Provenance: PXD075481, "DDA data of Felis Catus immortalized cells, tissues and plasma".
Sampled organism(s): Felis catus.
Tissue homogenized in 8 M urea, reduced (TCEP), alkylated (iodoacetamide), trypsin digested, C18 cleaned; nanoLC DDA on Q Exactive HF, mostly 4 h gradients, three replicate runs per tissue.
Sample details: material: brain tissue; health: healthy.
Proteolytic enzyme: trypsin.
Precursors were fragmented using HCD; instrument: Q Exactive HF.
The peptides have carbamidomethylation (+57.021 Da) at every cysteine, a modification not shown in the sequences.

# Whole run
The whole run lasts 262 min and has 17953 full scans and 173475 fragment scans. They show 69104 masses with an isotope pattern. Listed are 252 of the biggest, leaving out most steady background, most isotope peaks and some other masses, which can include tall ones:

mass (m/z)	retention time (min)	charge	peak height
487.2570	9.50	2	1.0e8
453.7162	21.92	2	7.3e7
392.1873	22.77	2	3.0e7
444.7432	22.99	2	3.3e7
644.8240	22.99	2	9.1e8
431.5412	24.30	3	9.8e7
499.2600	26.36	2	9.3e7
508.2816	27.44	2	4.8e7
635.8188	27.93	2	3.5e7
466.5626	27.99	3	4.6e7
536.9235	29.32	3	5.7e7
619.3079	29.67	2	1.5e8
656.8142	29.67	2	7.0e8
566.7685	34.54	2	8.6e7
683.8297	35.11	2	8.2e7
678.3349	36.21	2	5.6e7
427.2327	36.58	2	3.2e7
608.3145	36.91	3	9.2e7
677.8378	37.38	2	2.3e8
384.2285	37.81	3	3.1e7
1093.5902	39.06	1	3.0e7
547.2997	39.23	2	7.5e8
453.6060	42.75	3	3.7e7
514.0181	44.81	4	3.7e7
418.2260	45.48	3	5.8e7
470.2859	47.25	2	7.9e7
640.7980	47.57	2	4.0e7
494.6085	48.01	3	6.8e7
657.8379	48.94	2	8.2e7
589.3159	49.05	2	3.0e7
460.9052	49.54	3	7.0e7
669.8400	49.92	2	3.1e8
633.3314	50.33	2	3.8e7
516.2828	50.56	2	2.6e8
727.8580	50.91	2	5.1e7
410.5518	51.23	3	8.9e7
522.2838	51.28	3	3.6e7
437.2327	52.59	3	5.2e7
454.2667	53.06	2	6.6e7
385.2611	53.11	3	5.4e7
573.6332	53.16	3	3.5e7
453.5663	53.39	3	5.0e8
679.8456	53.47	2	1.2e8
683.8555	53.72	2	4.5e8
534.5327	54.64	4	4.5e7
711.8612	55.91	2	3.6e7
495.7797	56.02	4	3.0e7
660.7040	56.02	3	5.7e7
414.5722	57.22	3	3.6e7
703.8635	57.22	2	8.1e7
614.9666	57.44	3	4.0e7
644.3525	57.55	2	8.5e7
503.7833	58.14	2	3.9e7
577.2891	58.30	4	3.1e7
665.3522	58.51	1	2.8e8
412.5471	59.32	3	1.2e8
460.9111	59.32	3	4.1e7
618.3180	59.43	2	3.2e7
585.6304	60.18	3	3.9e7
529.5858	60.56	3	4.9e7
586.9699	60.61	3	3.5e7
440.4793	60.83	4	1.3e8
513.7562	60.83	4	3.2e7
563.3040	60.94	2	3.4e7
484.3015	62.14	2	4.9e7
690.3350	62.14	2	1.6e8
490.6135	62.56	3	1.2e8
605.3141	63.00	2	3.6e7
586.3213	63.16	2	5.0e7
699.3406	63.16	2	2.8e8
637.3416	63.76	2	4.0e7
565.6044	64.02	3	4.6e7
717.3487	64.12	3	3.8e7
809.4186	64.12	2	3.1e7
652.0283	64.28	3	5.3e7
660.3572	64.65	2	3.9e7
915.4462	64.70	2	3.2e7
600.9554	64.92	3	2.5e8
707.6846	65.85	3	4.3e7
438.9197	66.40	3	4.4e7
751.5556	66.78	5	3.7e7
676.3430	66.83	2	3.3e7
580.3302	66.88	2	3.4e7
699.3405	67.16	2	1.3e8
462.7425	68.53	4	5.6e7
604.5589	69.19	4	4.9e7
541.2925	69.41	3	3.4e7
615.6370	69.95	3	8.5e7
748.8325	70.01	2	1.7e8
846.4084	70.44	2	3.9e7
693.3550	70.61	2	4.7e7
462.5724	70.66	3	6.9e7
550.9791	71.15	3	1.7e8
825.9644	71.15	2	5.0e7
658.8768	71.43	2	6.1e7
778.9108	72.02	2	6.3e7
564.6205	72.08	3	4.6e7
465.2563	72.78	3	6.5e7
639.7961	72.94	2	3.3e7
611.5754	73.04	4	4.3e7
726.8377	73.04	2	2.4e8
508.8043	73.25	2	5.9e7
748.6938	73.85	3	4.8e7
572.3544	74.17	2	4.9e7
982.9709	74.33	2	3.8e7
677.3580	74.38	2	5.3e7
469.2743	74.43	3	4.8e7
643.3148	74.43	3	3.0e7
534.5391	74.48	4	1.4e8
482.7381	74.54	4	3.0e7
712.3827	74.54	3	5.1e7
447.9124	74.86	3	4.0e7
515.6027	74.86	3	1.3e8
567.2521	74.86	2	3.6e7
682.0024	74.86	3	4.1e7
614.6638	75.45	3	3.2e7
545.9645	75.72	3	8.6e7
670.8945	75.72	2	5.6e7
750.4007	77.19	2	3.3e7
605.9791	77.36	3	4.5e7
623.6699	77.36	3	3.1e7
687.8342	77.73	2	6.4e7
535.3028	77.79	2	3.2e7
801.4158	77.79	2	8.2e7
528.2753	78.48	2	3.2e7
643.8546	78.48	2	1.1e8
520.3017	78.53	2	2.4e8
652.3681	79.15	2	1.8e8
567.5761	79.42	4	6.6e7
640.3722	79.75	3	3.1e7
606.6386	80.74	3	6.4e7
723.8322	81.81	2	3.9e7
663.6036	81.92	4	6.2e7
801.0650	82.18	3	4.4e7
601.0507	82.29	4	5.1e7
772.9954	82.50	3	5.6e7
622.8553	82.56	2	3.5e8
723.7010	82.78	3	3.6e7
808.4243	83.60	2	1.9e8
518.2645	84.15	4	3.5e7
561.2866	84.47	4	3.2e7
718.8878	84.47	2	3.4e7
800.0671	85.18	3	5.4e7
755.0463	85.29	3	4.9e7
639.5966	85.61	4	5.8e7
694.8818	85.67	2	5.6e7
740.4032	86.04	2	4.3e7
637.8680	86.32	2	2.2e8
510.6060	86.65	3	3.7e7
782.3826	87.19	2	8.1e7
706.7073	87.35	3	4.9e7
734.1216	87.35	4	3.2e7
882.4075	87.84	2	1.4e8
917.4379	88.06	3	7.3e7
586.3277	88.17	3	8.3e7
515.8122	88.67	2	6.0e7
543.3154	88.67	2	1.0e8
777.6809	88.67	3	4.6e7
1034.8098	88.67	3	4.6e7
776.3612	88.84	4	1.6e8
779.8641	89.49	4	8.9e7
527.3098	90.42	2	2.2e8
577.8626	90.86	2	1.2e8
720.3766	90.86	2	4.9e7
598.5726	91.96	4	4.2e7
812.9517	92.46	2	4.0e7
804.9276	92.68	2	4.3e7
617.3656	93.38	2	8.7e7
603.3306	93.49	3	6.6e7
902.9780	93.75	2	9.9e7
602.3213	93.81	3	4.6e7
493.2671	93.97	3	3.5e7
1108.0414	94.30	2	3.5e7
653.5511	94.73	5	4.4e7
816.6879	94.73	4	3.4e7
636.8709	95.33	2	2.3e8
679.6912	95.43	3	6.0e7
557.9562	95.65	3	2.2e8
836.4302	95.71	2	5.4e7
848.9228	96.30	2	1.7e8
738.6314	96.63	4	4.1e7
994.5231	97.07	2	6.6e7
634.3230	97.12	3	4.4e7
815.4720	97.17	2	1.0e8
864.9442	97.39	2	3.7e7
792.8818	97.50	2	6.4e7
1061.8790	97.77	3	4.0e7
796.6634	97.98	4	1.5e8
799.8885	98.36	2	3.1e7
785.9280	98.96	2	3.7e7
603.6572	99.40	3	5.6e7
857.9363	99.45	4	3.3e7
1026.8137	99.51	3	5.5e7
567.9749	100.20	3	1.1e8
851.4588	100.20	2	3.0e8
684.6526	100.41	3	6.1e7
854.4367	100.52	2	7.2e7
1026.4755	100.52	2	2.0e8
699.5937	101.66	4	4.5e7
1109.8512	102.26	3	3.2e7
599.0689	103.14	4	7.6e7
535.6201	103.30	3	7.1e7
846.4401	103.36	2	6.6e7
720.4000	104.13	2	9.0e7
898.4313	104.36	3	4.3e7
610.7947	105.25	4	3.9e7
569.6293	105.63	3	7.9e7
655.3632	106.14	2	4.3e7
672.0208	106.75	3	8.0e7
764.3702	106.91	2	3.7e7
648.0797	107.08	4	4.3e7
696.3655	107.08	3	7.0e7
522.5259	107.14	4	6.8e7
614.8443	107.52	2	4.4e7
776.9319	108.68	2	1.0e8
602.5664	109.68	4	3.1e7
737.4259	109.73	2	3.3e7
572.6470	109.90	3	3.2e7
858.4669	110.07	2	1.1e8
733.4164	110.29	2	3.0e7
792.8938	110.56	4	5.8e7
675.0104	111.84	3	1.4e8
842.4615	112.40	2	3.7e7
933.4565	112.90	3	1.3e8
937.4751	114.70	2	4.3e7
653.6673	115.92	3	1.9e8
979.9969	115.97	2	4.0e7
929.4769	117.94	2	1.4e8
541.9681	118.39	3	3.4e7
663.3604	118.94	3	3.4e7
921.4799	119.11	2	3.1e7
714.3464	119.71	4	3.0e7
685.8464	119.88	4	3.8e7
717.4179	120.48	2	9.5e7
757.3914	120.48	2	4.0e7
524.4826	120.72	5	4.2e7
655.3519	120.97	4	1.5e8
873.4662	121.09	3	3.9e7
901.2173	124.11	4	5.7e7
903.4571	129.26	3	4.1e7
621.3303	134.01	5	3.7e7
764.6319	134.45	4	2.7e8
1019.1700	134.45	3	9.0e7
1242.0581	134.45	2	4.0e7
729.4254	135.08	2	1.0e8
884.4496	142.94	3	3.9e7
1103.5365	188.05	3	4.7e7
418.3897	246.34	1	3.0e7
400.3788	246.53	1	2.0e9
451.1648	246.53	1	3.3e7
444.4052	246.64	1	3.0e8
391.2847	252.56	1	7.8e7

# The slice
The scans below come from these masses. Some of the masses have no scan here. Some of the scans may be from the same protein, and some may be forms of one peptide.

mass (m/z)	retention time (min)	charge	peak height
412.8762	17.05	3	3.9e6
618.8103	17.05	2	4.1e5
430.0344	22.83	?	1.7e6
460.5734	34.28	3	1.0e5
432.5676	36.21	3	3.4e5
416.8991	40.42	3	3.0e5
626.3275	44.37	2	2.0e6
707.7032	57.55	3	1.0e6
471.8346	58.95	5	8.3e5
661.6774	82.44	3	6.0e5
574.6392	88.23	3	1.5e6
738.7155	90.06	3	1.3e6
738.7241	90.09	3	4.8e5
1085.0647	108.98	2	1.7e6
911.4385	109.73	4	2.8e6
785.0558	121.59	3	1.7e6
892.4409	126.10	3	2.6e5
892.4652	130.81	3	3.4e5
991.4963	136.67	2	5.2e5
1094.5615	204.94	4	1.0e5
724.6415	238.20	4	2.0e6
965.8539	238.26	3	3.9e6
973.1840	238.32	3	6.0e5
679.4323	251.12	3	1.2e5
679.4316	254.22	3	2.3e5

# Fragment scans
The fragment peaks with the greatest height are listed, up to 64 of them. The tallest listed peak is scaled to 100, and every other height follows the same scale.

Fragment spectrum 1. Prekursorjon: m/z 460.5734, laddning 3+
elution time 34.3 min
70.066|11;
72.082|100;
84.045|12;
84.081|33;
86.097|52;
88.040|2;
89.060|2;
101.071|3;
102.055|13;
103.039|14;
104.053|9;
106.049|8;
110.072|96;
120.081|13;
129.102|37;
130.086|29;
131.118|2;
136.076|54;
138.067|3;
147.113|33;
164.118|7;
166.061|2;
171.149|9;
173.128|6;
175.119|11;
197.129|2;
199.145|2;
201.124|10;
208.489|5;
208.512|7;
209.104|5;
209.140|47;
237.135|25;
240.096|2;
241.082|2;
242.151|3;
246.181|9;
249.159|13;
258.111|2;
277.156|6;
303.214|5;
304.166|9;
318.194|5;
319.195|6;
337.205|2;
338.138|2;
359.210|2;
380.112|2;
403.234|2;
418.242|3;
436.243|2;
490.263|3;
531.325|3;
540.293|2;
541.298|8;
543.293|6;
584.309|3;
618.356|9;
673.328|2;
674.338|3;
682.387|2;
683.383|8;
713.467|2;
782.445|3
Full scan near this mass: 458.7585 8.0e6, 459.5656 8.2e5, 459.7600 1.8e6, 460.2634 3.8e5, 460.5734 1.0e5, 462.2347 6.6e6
Peak assignments:
147.113: y1+ +K
303.214: y2+ +R
418.242: y3+ +D
531.325: y4+ +I
618.356: y5+ +S
277.156: b2+ +YL
129.102: y1-H2O+
130.086: y1-NH3+
249.159: a2+
72.082: imm V
84.045: imm E-H2O
84.081: imm K-NH3
86.097: imm L/I
88.040: imm D
101.071: imm Q
102.055: imm E
136.076: imm Y
Hits:
  YLQEEVSIDRK (99%)
Source protein: Septin-type G domain-containing protein (SEPTIN9, A0ABI8A2E8)

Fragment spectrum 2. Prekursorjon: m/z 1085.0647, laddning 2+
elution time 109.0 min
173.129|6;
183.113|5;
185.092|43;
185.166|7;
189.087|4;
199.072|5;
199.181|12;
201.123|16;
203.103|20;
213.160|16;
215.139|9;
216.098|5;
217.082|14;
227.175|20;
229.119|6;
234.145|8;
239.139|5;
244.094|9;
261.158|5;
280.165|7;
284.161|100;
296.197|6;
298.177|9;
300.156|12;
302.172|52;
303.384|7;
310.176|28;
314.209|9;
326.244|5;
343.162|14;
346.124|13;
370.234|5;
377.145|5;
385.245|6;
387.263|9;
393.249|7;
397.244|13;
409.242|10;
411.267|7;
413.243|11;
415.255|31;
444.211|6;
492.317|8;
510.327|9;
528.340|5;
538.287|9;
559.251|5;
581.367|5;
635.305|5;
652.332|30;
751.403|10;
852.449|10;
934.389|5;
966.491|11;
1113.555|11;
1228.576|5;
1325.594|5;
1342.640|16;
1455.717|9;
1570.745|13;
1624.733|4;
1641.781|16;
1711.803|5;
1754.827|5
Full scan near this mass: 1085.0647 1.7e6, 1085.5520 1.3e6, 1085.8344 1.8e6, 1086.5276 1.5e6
Peak assignments:
310.176: y2+ +YK
409.242: y3+ +V
538.287: y4+ +E
652.332: y5+ +N
751.403: y6+ +V
852.449: y7+ +T
966.491: y8+ +N
1113.555: y9+ +F
1228.576: y10+ +D
1342.640: y11+ +N
1455.717: y12+ +I
1570.745: y13+ +D
1641.781: y14+ +A
203.103: b2+ +TT
302.172: b3+ +V
415.255: b4+ +L
528.340: b5+ +L
635.305: y5-NH3+
1325.594: y11-NH3+
1624.733: y14-NH3+
185.092: b2-H2O+
284.161: b3-H2O+
397.244: b4-H2O+
510.327: b5-H2O+
581.367: b6-H2O+
387.263: a4+
173.129: internal TV-CO
183.113: internal TV-H2O
185.166: internal VL-CO
199.181: internal LL-CO
201.123: internal TV
213.160: internal VL
216.098: internal NT
227.175: internal LL
229.119: internal DI
244.094: internal NE
296.197: internal TVL-H2O
300.156: internal LAD
314.209: internal TVL
326.244: internal VLL
343.162: internal DIN
377.145: internal NDF
413.243: internal LLAD
444.211: internal TVNE
Hits:
  TTVLLADINDFNTVNEVYK (99%)
Source protein: 2-iminobutanoate/2-iminopropanoate deaminase (A0ABI7YKF6)

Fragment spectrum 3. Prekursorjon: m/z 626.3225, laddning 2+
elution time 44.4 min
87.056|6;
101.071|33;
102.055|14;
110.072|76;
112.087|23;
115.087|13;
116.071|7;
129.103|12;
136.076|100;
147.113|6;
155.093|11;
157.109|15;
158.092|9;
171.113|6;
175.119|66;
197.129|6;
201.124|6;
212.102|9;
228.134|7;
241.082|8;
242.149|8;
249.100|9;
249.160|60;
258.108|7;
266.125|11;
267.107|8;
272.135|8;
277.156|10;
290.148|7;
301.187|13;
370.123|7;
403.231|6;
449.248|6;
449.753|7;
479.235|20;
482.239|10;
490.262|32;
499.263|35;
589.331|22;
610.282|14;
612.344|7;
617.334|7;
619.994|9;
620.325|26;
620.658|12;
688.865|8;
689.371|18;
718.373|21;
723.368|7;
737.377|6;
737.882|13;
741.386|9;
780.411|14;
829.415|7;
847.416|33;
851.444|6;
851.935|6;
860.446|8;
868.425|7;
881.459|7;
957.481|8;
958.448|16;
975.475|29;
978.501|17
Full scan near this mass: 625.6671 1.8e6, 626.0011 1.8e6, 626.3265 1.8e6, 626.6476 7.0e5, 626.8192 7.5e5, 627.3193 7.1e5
Peak assignments:
175.119: y1+ +R
290.148: y2+ +D
403.231: y3+ +I
490.262: y4+ +S
589.331: y5+ +V
718.373: y6+ +E
847.416: y7+ +E
975.475: y8+ +Q
277.156: b2+ +YL
157.109: y1-H2O+
158.092: y1-NH3+
272.135: y2-H2O+
958.448: y8-NH3+
479.235: y8-H2O++
249.160: a2+
201.124: internal SI
242.149: internal LQ
258.108: internal QE
101.071: imm Q
102.055: imm E
112.087: imm R-NH3
136.076: imm Y
Hits:
  YLQEEVSIDR (99%)
Source protein: Septin-type G domain-containing protein (SEPTIN9, A0ABI8A2E8)
Likely co-fragmented peptide: RNLDIERPTYTNLNR, 3+, precursor 625.67. Ions: b4+ 499.263, b5+ 612.344, y5+ 617.334, b6+ 741.386, y8+ 978.501

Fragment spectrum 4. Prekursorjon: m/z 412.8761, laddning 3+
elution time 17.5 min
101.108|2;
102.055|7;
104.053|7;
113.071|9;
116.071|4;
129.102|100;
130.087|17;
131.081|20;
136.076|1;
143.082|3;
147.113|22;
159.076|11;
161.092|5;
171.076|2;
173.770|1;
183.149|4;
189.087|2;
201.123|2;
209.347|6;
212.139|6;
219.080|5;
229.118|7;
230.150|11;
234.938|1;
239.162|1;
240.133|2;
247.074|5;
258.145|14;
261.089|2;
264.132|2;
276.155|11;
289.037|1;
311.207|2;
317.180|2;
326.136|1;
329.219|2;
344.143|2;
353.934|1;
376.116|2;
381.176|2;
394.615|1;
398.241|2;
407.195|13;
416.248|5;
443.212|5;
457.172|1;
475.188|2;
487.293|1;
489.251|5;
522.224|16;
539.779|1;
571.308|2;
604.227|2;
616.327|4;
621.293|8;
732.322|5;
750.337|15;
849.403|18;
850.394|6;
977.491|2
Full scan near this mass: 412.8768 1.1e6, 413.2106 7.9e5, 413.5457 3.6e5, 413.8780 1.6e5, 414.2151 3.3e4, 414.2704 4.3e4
Peak assignments:
147.113: y1+ +K
276.155: y2+ +E
407.195: y3+ +M
522.224: y4+ +D
621.293: y5+ +V
750.337: y6+ +E
849.403: y7+ +V
977.491: y8+ +K
489.251: y8++
539.779: y9++ +T
159.076: b2+ +AS
487.293: b5+ +TKV
616.327: b6+ +E
129.102: y1-H2O+
130.087: y1-NH3+
258.145: y2-H2O+
732.322: y6-H2O+
131.081: a2+
161.092: internal ST-CO
171.076: internal ST-H2O
189.087: internal ST
201.123: internal VE-CO
212.139: internal TK-H2O
219.080: internal DM-CO
229.118: internal VE
230.150: internal TK
247.074: internal DM
261.089: internal ME
311.207: internal TKV-H2O
317.180: internal STK
326.136: internal EVD-H2O
329.219: internal TKV
344.143: internal EVD
376.116: internal DME
416.248: internal STKV
443.212: internal VEVD
475.188: internal EVDM
101.108: imm K
102.055: imm E
104.053: imm M
Hits:
  ASTKVEVDMEK (99%)
Source protein: Vesicle-fusing ATPase (NSF, A0ABI7Y218)

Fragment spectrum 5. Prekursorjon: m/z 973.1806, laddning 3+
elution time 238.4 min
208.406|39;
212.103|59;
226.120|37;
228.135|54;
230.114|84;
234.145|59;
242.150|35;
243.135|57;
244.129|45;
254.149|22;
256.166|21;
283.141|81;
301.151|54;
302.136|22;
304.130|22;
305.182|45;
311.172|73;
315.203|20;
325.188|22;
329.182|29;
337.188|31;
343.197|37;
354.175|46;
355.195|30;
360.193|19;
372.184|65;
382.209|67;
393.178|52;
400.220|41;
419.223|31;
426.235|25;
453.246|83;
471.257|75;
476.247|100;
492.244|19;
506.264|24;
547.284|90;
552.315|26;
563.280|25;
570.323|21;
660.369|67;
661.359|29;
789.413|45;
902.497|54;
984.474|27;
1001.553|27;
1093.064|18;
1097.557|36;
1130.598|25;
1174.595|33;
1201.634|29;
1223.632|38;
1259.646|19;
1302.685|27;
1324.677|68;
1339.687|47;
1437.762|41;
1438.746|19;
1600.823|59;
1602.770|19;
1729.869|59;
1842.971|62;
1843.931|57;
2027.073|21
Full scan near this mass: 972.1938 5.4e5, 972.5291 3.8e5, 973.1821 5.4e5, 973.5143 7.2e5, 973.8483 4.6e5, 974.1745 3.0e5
Peak assignments: no assignments
Hits: unassigned

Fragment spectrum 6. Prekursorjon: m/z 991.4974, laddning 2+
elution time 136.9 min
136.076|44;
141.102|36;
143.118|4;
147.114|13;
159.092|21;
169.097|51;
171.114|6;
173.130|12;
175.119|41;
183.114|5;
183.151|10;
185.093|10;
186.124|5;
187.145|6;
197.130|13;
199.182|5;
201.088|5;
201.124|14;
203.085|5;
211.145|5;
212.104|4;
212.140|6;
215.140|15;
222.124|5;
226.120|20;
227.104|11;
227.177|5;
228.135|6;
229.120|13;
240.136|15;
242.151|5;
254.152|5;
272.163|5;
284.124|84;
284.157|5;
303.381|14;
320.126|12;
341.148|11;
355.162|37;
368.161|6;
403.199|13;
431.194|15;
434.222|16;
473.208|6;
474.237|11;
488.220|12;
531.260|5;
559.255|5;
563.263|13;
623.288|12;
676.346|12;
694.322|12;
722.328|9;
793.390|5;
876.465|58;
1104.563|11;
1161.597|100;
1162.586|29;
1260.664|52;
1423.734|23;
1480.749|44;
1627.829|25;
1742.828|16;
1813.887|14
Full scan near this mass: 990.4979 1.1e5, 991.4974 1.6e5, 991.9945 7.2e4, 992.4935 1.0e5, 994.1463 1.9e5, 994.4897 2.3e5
Peak assignments:
175.119: y1+ +R
434.222: y3+ +QM
563.263: y4+ +E
676.346: y5+ +L
876.465: y7+ +SI
1104.563: y9+ +ID
1161.597: y10+ +G
1260.664: y11+ +V
1423.734: y12+ +Y
1480.749: y13+ +G
1627.829: y14+ +F
1742.828: y15+ +D
1813.887: y16+ +A
169.097: b2+ +AP
240.136: b3+ +A
355.162: b4+ +D
559.255: b6+ +FG
222.124: b3-H2O+
141.102: a2+
212.140: a3+
531.260: a6+
143.118: internal GI-CO
171.114: internal GI
173.130: internal SI-CO
183.114: internal SI-H2O
199.182: internal IL-CO
201.124: internal SI
227.177: internal IL
229.120: internal ID
284.124: internal PAD
320.126: internal DFG
368.161: internal FGY
431.194: internal PADF
488.220: internal PADFG
136.076: imm Y
Hits:
  APADFGYVGIDSILEQMR (99%)
Source protein: Septin-type G domain-containing protein (SEPTIN9, A0ABI8A2E8)

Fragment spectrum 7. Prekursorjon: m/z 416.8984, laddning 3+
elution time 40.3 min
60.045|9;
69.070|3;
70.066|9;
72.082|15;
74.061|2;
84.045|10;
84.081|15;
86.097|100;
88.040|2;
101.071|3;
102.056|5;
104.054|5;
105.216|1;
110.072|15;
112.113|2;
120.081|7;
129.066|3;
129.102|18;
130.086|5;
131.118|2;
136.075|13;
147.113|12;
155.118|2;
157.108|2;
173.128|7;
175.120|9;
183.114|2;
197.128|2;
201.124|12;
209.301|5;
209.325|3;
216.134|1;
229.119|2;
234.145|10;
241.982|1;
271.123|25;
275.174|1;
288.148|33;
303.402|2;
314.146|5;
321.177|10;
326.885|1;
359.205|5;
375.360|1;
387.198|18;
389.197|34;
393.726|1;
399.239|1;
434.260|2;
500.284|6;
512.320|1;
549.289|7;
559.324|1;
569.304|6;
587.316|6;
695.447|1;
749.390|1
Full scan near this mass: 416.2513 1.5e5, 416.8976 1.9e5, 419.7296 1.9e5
Peak assignments:
147.113: y1+ +K
74.061: y1++
234.145: y2+ +S
321.177: y3+ +S
434.260: y4+ +I
549.289: y5+ +D
387.198: b3+ +RTE
500.284: b4+ +I
587.316: b5+ +S
129.102: y1-H2O+
130.086: y1-NH3+
216.134: y2-H2O+
569.304: b5-H2O+
359.205: a3+
559.324: a5+
60.045: imm S
84.045: imm E-H2O
84.081: imm K-NH3
86.097: imm L/I
88.040: imm D
102.056: imm E
Hits:
  RTEISIDISSK (99%)
Source protein: Septin-type G domain-containing protein (SEPTIN9, A0ABI8A2E8)

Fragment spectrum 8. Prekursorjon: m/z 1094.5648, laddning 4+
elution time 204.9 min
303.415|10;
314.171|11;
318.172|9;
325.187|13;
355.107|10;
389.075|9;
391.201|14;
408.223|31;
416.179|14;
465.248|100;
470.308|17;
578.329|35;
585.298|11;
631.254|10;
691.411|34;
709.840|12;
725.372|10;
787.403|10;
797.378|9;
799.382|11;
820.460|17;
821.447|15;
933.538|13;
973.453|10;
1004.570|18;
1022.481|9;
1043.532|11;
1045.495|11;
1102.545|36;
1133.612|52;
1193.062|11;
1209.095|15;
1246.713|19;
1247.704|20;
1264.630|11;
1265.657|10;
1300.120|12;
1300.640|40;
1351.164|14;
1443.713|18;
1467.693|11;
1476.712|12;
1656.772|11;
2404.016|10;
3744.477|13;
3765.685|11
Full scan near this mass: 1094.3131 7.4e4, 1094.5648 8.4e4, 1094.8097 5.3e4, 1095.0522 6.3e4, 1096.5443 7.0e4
Peak assignments:
408.223: y3+ +NFK
465.248: y4+ +G
578.329: y5+ +L
691.411: y6+ +L
820.460: y7+ +E
933.538: y8+ +L
1004.570: y9+ +A
1133.612: y10+ +E
1246.713: y11+ +L
973.453: b8+
709.840: b12++
1102.545: b19++
1300.640: b23++
1351.164: b24++ +T
1043.532: b28+++
391.201: y3-NH3+
325.187: b3-H2O+
314.171: internal LEA
416.179: internal TGEQ
Hits:
  KDVLQEMEM[+15.9949]LNAFSTTIHVPN[+0.9840]IATGEQLLEALELLGNFK isolated at M+1 (45%)
  KDVLQEMEM[+15.9949]LNAFSTTIHVPNIATGEQLLEALELLGNFK isolated at M+2 (30%)
  KDVLQEMEM[+15.9949]LNAFSTTIHVPNIATGEQ[+0.9840]LLEALELLGNFK isolated at M+1 (5%)
The 1 Da shift has two readings: isotope or deamidation.
Source protein: Vesicle-fusing ATPase (NSF, A0ABI7Y218)

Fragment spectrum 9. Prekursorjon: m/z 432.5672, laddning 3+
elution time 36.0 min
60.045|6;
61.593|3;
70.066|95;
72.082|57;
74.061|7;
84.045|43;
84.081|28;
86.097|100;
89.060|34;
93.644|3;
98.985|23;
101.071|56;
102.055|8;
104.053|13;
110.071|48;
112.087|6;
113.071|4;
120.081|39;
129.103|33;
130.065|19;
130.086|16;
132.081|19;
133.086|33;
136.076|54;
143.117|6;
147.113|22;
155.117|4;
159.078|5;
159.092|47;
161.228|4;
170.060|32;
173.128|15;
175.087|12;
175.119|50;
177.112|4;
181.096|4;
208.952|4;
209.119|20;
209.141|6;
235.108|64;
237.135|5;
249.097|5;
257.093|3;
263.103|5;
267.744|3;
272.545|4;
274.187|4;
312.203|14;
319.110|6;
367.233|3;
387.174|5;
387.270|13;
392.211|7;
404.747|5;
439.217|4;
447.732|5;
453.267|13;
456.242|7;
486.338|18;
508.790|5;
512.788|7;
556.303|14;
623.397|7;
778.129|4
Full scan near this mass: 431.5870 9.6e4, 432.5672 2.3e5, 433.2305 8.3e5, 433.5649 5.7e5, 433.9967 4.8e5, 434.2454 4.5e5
Peak assignments:
175.119: y1+ +R
274.187: y2+ +V
387.270: y3+ +I
486.338: y4+ +V
623.397: y5+ +H
312.203: y5++
404.747: y7++ +GQ
453.267: y8++ +P
263.103: b2+ +DF
508.790: y9-NH3++
235.108: a2+
209.141: internal HV-CO
237.135: internal HV
70.066: imm P
72.082: imm V
84.045: imm Q-NH3
86.097: imm L/I
101.071: imm Q
110.071: imm H
112.087: imm R-NH3
120.081: imm F
Hits:
  DFQPGQHVIVR (99%)
Source protein: Vesicle-fusing ATPase (NSF, A0ABI7Y218)

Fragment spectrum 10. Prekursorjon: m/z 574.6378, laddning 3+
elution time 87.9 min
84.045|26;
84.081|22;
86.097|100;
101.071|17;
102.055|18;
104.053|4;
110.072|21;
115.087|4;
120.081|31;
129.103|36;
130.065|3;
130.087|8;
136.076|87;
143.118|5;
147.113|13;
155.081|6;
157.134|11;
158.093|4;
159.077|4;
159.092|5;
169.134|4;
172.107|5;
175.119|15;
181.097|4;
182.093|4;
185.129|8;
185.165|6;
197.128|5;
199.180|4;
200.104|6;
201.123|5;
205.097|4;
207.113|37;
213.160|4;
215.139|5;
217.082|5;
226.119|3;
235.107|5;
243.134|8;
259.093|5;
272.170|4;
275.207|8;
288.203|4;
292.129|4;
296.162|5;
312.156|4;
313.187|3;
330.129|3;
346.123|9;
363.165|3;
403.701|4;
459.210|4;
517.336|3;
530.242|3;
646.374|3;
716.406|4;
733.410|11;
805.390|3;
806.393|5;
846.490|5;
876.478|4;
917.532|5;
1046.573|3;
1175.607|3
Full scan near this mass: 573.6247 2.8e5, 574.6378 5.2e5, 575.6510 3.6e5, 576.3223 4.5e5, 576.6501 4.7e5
Peak assignments:
147.113: y1+ +K
275.207: y2+ +K
517.336: y4+ +EI
646.374: y5+ +E
733.410: y6+ +S
846.490: y7+ +L
917.532: y8+ +A
1046.573: y9+ +E
1175.607: y10+ +E
235.107: b2+ +AY
363.165: b3+ +Q
129.103: y1-H2O+
130.087: y1-NH3+
207.113: a2+
157.134: internal AL-CO
172.107: internal QA-CO
185.129: internal AL
200.104: internal QA
201.123: internal LS
215.139: internal LE-CO
217.082: internal SE
243.134: internal LE
259.093: internal EE
292.129: internal YQ
313.187: internal QAL
330.129: internal EEA
346.123: internal SEE
459.210: internal LSEE
84.045: imm E-H2O
84.081: imm K-NH3
86.097: imm L/I
101.071: imm Q
102.055: imm E
136.076: imm Y
Hits:
  AYQALEEALSEEIKK (99%)
Source protein: guanylate kinase (GUK1, A0ABI7ZRL9)

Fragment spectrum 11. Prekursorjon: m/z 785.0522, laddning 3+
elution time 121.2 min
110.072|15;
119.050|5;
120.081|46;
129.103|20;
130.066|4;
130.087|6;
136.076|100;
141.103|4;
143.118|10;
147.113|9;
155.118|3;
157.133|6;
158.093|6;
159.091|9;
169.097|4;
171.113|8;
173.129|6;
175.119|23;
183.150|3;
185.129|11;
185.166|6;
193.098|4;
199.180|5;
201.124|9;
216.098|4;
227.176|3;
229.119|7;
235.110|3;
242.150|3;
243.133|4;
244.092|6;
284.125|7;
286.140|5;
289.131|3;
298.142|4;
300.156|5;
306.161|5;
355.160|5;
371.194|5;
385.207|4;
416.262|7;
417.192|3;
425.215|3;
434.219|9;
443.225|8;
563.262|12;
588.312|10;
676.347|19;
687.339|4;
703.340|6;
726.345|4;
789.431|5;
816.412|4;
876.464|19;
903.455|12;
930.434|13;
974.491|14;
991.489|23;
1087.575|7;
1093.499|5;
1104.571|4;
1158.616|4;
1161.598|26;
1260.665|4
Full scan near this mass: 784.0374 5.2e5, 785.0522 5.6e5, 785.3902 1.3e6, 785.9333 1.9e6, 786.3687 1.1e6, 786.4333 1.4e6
Against scan 6, this peptide measures about 371.15 Da heavier. The peaks in common include that scan's y1+, y3+, y4+, y5+, y7+, y9+, y10+ and y11+.
Peak assignments:
175.119: y1+ +R
306.161: y2+ +M
434.219: y3+ +Q
563.262: y4+ +E
676.347: y5+ +L
789.431: y6+ +I
876.464: y7+ +S
991.489: y8+ +D
1104.571: y9+ +I
1161.598: y10+ +G
1260.665: y11+ +V
244.092: b2+ +NE
443.225: b4+ +KA
726.345: b7+ +PAD
930.434: b9+ +FG
1093.499: b10+ +Y
158.093: y1-NH3+
289.131: y2-NH3+
417.192: y3-NH3+
355.160: b3-NH3+
425.215: b4-H2O+
216.098: a2+
141.103: internal AP-CO
143.118: internal GI-CO
169.097: internal AP
171.113: internal GI
173.129: internal SI-CO
199.180: internal IL-CO
201.124: internal SI
227.176: internal IL
229.119: internal ID
243.133: internal LE
284.125: internal PAD
286.140: internal GID
371.194: internal LEQ
385.207: internal VGID
120.081: imm F
136.076: imm Y
Hits:
  NEKAPADFGYVGIDSILEQMR (99%)
Source protein: Septin-type G domain-containing protein (SEPTIN9, A0ABI8A2E8)
Likely co-fragmented peptide: LAVEALASLDGDLAGR, 2+, precursor 785.93. Ions: b2+ 185.129, y4+ 416.262, y6+ 588.312, y7+ 703.340, y9+ 903.455, y10+ 974.491, y11+ 1087.575, y12+ 1158.616

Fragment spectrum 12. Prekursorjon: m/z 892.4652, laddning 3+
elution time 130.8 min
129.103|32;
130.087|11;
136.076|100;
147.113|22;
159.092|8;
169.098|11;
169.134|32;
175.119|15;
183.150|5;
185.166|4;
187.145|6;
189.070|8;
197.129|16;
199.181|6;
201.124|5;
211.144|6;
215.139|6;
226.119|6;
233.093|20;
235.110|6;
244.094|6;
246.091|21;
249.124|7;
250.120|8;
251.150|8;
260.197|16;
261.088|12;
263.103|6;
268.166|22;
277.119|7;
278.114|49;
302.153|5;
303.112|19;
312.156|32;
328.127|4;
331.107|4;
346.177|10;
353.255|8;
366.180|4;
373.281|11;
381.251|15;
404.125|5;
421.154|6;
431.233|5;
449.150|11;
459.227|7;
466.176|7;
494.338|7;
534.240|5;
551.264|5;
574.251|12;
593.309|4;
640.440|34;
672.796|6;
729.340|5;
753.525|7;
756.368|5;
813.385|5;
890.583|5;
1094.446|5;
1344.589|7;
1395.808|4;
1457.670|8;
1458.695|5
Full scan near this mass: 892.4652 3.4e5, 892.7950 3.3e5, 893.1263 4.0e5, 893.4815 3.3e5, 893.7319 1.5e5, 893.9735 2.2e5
Peak assignments:
147.113: y1+ +K
260.197: y2+ +L
373.281: y3+ +I
187.145: y3++
640.440: y6+ +PAV
753.525: y7+ +L
890.583: y8+ +H
1395.808: y12+
278.114: b2+ +YN
466.176: b4+ +MG
129.103: y1-H2O+
130.087: y1-NH3+
261.088: b2-NH3+
449.150: b4-NH3+
250.120: a2+
268.166: internal GLP
302.153: internal MGL
303.112: internal NMG
312.156: internal PVD
366.180: internal DLH
381.251: internal LPAV
459.227: internal PVDF
494.338: internal PAVIL
574.251: internal PVDFD
136.076: imm Y
Hits:
  YNMGLPVDFDQYNDLHLPAVILK (90%)
Source protein: Rho GTPase activating protein 1 (ARHGAP1, A0ABI7XRD5)

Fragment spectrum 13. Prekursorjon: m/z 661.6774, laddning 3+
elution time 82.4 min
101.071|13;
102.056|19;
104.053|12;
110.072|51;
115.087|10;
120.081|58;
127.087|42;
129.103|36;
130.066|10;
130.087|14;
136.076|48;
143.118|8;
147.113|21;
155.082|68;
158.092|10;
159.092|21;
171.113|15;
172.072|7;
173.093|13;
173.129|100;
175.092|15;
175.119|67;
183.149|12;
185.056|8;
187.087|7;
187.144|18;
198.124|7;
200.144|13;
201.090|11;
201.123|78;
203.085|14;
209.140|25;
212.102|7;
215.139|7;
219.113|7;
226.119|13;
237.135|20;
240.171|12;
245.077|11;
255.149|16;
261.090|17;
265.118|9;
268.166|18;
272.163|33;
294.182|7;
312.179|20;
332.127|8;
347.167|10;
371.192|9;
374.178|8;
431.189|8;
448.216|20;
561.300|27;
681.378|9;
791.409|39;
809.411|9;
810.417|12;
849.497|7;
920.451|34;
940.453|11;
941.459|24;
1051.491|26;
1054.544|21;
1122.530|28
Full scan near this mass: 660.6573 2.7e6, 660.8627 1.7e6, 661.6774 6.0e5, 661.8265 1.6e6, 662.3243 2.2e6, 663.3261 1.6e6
Peak assignments:
147.113: y1+ +K
129.103: y1-H2O+
130.087: y1-NH3+
101.071: imm Q
110.072: imm H
120.081: imm F
159.092: imm W
Hits:
  WLPQQNAAHFLLSTNDK (60%)
Source protein: a variant or close relative of Serine/threonine-protein phosphatase 2A 55 kDa regulatory subunit B (PPP2R2D, A0ABI7ZTM5), if the peptide is right

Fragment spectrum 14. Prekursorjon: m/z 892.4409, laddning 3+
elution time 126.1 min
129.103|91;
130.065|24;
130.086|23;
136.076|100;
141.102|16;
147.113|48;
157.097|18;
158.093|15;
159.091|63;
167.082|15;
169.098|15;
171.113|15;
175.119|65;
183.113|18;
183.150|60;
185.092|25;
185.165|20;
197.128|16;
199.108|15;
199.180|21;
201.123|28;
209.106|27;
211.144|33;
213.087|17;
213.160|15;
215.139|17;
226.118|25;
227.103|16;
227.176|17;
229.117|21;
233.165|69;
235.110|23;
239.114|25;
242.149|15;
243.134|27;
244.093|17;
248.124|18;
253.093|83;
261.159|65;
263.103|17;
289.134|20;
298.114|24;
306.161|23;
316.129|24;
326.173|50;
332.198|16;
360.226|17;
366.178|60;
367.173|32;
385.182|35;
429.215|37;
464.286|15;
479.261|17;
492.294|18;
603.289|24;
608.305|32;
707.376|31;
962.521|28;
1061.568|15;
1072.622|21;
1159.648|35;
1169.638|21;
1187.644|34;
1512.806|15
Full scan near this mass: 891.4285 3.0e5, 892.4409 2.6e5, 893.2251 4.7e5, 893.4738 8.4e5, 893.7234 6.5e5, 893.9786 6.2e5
Peak assignments:
248.124: y2+ +TQ
385.182: y3+ +H
603.289: y5+ +FA
261.159: b2+ +FL
332.198: b3+ +A
1187.644: b11+
1512.806: b14+ +PLD
367.173: y3-H2O+
1169.638: b11-H2O+
233.165: a2+
1159.648: a11+
Hits:
  FLALLREEGASPLDFENGLFAHTQ (90%)
Source protein: Vesicle-fusing ATPase (NSF, A0ABI7Y218)

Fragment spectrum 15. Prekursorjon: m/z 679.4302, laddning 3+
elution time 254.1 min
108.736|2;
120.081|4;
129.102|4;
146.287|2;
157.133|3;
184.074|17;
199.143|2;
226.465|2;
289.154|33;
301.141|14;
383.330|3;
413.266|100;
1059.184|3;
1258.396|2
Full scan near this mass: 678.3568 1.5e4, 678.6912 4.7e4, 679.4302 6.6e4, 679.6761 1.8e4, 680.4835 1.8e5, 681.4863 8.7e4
Peak assignments:
129.102: b2++ +KK
413.266: b7++
Hits:
  KKVENLIIAVNTLNILIK (60%)
Source protein: Multimerin 1 (MMRN1, A0ABI7XW06), if the peptide is right

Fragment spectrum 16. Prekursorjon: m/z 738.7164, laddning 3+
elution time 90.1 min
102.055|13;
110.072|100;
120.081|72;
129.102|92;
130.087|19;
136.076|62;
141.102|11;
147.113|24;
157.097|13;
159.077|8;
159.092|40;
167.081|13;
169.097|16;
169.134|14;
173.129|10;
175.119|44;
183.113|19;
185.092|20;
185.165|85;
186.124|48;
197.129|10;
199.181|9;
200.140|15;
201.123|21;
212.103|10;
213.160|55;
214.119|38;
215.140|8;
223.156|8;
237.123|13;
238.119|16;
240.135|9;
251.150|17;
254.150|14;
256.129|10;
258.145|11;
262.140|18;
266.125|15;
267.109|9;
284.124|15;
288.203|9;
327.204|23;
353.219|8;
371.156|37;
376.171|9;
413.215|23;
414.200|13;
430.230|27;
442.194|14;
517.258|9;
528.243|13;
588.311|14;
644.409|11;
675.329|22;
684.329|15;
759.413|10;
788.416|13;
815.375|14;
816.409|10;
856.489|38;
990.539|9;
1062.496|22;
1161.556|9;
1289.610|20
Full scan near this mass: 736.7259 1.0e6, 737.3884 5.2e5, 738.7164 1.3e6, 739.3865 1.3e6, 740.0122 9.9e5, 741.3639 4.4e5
Peak assignments:
147.113: y1+ +K
262.140: y2+ +D
430.230: y4+ +PA
517.258: y5+ +S
675.329: y7+ +SA
788.416: y8+ +I
214.119: b2+ +NV
327.204: b3+ +L
990.539: b9+
129.102: y1-H2O+
130.087: y1-NH3+
186.124: a2+
238.119: internal ASP-H2O
256.129: internal ASP
284.124: internal PAD
371.156: internal SPAD
414.200: internal QVGE
102.055: imm E
110.072: imm H
159.092: imm W
Hits:
  NVLLHQVGEIWHISASPADK (90%)
Source protein: EARP and GARP complex-interacting protein 1 (EIPR1, A0ABI7VQW1)

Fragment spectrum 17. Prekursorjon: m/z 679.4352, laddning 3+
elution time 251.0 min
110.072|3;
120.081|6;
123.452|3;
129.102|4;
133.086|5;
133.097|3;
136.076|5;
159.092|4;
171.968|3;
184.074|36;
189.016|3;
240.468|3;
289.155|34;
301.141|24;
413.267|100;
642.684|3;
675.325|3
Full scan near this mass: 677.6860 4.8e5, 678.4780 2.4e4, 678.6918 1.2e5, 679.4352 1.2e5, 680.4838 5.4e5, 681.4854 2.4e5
Peak assignments:
129.102: b2++ +KK
413.267: b7++
Hits:
  KKVENLIIAVNTLNILIK (60%)
Source protein: Multimerin 1 (MMRN1, A0ABI7XW06), if the peptide is right

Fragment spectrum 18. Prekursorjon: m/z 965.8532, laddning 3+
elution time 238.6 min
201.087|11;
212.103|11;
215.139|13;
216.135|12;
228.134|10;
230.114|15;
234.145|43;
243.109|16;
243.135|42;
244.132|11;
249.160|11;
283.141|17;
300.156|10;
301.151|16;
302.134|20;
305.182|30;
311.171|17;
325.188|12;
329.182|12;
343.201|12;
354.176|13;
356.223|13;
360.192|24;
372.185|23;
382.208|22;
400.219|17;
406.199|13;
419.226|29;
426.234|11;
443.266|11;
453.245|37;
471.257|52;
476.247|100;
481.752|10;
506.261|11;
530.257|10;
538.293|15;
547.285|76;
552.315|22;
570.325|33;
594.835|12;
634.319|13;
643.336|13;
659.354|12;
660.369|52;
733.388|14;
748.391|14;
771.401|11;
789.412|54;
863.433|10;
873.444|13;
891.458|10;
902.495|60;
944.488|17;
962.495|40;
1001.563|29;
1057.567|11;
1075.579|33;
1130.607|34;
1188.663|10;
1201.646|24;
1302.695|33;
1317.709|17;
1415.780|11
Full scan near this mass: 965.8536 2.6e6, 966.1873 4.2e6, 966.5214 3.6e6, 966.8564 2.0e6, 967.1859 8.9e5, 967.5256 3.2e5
Peak assignments:
234.145: y2+ +SK
305.182: y3+ +A
419.226: y4+ +N
476.247: y5+ +G
547.285: y6+ +A
660.369: y7+ +L
789.412: y8+ +E
902.495: y9+ +L
1001.563: y10+ +V
1130.607: y11+ +E
1201.646: y12+ +A
1302.695: y13+ +T
1415.780: y14+ +L
228.134: b3+ +VGA
329.182: b4+ +T
400.219: b5+ +A
471.257: b6+ +A
570.325: b7+ +V
733.388: b8+ +Y
891.458: b10+ +SA
962.495: b11+ +A
1075.579: b12+ +I
1188.663: b13+ +L
1317.709: b14+ +E
216.135: y2-H2O+
230.114: y5-NH3++
530.257: y6-NH3+
643.336: y7-NH3+
771.401: y8-H2O+
311.171: b4-H2O+
382.208: b5-H2O+
453.245: b6-H2O+
552.315: b7-H2O+
873.444: b10-H2O+
944.488: b11-H2O+
1057.567: b12-H2O+
201.087: internal AE
215.139: internal LT
243.109: internal AGN
243.135: internal LE
244.132: internal ATA
300.156: internal AEV
301.151: internal GATA
302.134: internal TAE
343.201: internal TAAV
406.199: internal LEY
Hits:
  VGATAAVYSAAILEYLTAEVLELAGNASK (99%)
Source protein: a variant or close relative of Histone H2A (H2AX, A0ABI8AED9)

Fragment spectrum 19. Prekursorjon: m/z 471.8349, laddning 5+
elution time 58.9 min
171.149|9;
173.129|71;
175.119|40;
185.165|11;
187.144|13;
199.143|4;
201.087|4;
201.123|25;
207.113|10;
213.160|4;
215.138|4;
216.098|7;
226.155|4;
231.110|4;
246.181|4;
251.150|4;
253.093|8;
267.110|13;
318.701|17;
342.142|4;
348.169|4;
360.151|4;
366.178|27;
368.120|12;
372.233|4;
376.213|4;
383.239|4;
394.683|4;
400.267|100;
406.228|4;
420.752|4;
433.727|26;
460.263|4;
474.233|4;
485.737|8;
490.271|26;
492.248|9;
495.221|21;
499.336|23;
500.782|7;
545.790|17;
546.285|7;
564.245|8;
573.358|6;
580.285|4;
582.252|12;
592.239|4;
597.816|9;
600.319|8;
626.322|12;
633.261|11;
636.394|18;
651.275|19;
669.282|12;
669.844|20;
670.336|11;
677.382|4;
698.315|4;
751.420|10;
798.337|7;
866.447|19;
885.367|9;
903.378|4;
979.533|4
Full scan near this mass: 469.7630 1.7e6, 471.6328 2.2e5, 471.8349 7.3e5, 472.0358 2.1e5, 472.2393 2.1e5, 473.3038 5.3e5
Peak assignments: no assignments
Hits: unknown

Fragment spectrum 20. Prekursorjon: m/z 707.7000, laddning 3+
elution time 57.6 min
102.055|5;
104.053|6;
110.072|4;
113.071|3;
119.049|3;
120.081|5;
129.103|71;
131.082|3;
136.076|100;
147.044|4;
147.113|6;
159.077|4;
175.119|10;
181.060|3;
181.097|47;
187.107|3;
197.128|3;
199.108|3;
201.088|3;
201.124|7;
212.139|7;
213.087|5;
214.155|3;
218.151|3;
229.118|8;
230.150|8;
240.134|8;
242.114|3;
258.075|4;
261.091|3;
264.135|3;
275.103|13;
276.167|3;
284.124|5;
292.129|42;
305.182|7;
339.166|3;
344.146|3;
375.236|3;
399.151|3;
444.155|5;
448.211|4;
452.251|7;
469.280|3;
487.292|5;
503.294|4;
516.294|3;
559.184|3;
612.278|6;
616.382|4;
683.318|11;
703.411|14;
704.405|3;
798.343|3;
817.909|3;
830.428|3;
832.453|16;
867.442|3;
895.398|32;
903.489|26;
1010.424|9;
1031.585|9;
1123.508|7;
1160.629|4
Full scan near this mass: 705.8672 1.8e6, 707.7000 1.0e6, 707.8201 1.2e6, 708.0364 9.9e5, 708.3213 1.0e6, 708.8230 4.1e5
Against scan 4, this peptide measures about 884.47 Da heavier. The peaks in common include that scan's b2+ and b5+. Shifted by that mass: scan 4's y1+ to 1031.585 (y9+ here), y2+ to 1160.629 (y10+ here).
Peak assignments:
175.119: y1+ +R
276.167: y2+ +T
375.236: y3+ +V
503.294: y4+ +Q
616.382: y5+ +L
703.411: y6+ +S
832.453: y7+ +E
903.489: y8+ +A
452.251: y8++
1031.585: y9+ +K
516.294: y9++
1160.629: y10+ +E
817.909: y14++
867.442: y15++ +V
159.077: b2+ +AS
487.292: b5+ +TKV
830.428: b8+ +EVD
242.114: b3-H2O+
469.280: b5-H2O+
131.082: a2+
344.146: internal EVD
102.055: imm E
104.053: imm M
Hits:
  ASTKVEVDMEKAESLQVTR (99%)
Source protein: Vesicle-fusing ATPase (NSF, A0ABI7Y218)

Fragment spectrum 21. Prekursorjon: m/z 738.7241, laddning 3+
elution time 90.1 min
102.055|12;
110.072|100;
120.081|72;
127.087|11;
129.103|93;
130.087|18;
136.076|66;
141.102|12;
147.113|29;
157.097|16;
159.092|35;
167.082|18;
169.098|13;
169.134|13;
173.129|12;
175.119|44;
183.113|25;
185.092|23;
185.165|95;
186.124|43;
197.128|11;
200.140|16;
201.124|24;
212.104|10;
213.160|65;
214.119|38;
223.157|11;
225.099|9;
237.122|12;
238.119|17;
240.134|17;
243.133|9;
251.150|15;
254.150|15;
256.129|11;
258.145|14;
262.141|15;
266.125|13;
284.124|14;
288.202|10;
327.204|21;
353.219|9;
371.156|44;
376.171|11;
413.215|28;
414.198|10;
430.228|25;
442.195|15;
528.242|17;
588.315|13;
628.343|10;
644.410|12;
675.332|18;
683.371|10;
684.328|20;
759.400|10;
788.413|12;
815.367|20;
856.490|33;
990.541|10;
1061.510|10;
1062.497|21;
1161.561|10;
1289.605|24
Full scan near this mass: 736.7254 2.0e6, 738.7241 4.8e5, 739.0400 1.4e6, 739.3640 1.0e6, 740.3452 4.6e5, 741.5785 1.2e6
The same precursor as scan 16 and at about the same time. Shared peaks include that scan's b2+, b3+, b9+, y1+, y2+, y4+, y7+ and y8+.
Peak assignments:
147.113: y1+ +K
262.141: y2+ +D
430.228: y4+ +PA
675.332: y7+ +SAS
788.413: y8+ +I
214.119: b2+ +NV
327.204: b3+ +L
990.541: b9+
129.103: y1-H2O+
130.087: y1-NH3+
186.124: a2+
238.119: internal ASP-H2O
256.129: internal ASP
284.124: internal PAD
371.156: internal SPAD
414.198: internal QVGE
102.055: imm E
110.072: imm H
159.092: imm W
Hits:
  NVLLHQVGEIWHISASPADK (90%)
Source protein: EARP and GARP complex-interacting protein 1 (EIPR1, A0ABI7VQW1)

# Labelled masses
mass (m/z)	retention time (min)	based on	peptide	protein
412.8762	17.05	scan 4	ASTKVEVDMEK	NSF
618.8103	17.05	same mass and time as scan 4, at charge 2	ASTKVEVDMEK	NSF
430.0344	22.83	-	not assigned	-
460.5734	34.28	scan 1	YLQEEVSIDRK	SEPTIN9
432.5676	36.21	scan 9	DFQPGQHVIVR	NSF
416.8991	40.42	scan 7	RTEISIDISSK	SEPTIN9
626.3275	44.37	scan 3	YLQEEVSIDR	SEPTIN9
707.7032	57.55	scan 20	ASTKVEVDMEKAESLQVTR	NSF
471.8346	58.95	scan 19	not assigned	-
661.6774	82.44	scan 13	WLPQQNAAHFLLSTNDK (uncertain)	a variant or close relative of PPP2R2D, if the peptide is right
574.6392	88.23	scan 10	AYQALEEALSEEIKK	GUK1
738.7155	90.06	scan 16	NVLLHQVGEIWHISASPADK	EIPR1
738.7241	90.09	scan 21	NVLLHQVGEIWHISASPADK	EIPR1
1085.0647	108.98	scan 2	TTVLLADINDFNTVNEVYK	2-iminobutanoate/2-iminopropanoate deaminase (A0ABI7YKF6)
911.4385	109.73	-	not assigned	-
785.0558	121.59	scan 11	NEKAPADFGYVGIDSILEQMR	SEPTIN9
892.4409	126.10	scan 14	FLALLREEGASPLDFENGLFAHTQ	NSF
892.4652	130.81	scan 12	YNMGLPVDFDQYNDLHLPAVILK	ARHGAP1
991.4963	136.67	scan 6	APADFGYVGIDSILEQMR	SEPTIN9
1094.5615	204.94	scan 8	KDVLQEMEM[+15.9949]LNAFSTTIHVPN[+0.9840]IATGEQLLEALELLGNFK isolated at M+1 (uncertain)	NSF
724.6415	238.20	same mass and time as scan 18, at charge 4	VGATAAVYSAAILEYLTAEVLELAGNASK	a variant or close relative of H2AX
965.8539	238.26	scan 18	VGATAAVYSAAILEYLTAEVLELAGNASK	a variant or close relative of H2AX
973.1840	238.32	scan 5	not assigned	-
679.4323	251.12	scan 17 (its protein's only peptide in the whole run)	KKVENLIIAVNTLNILIK (uncertain)	MMRN1, if the peptide is right (rests on one peptide)
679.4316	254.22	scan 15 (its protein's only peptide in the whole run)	KKVENLIIAVNTLNILIK (uncertain)	MMRN1, if the peptide is right (rests on one peptide)

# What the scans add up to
- Scans 1, 3, 6, 7 and 11: 5 peptides of Septin-type G domain-containing protein (SEPTIN9, A0ABI8A2E8). These scans cover residues 99-109, 261-281 and 382-392 of its 576 residues.
- Scans 4, 8, 9, 14 and 20: 5 peptides of Vesicle-fusing ATPase (NSF, A0ABI7Y218). These scans cover residues 130-140, 561-579, 751-789 and 831-854 of its 854 residues.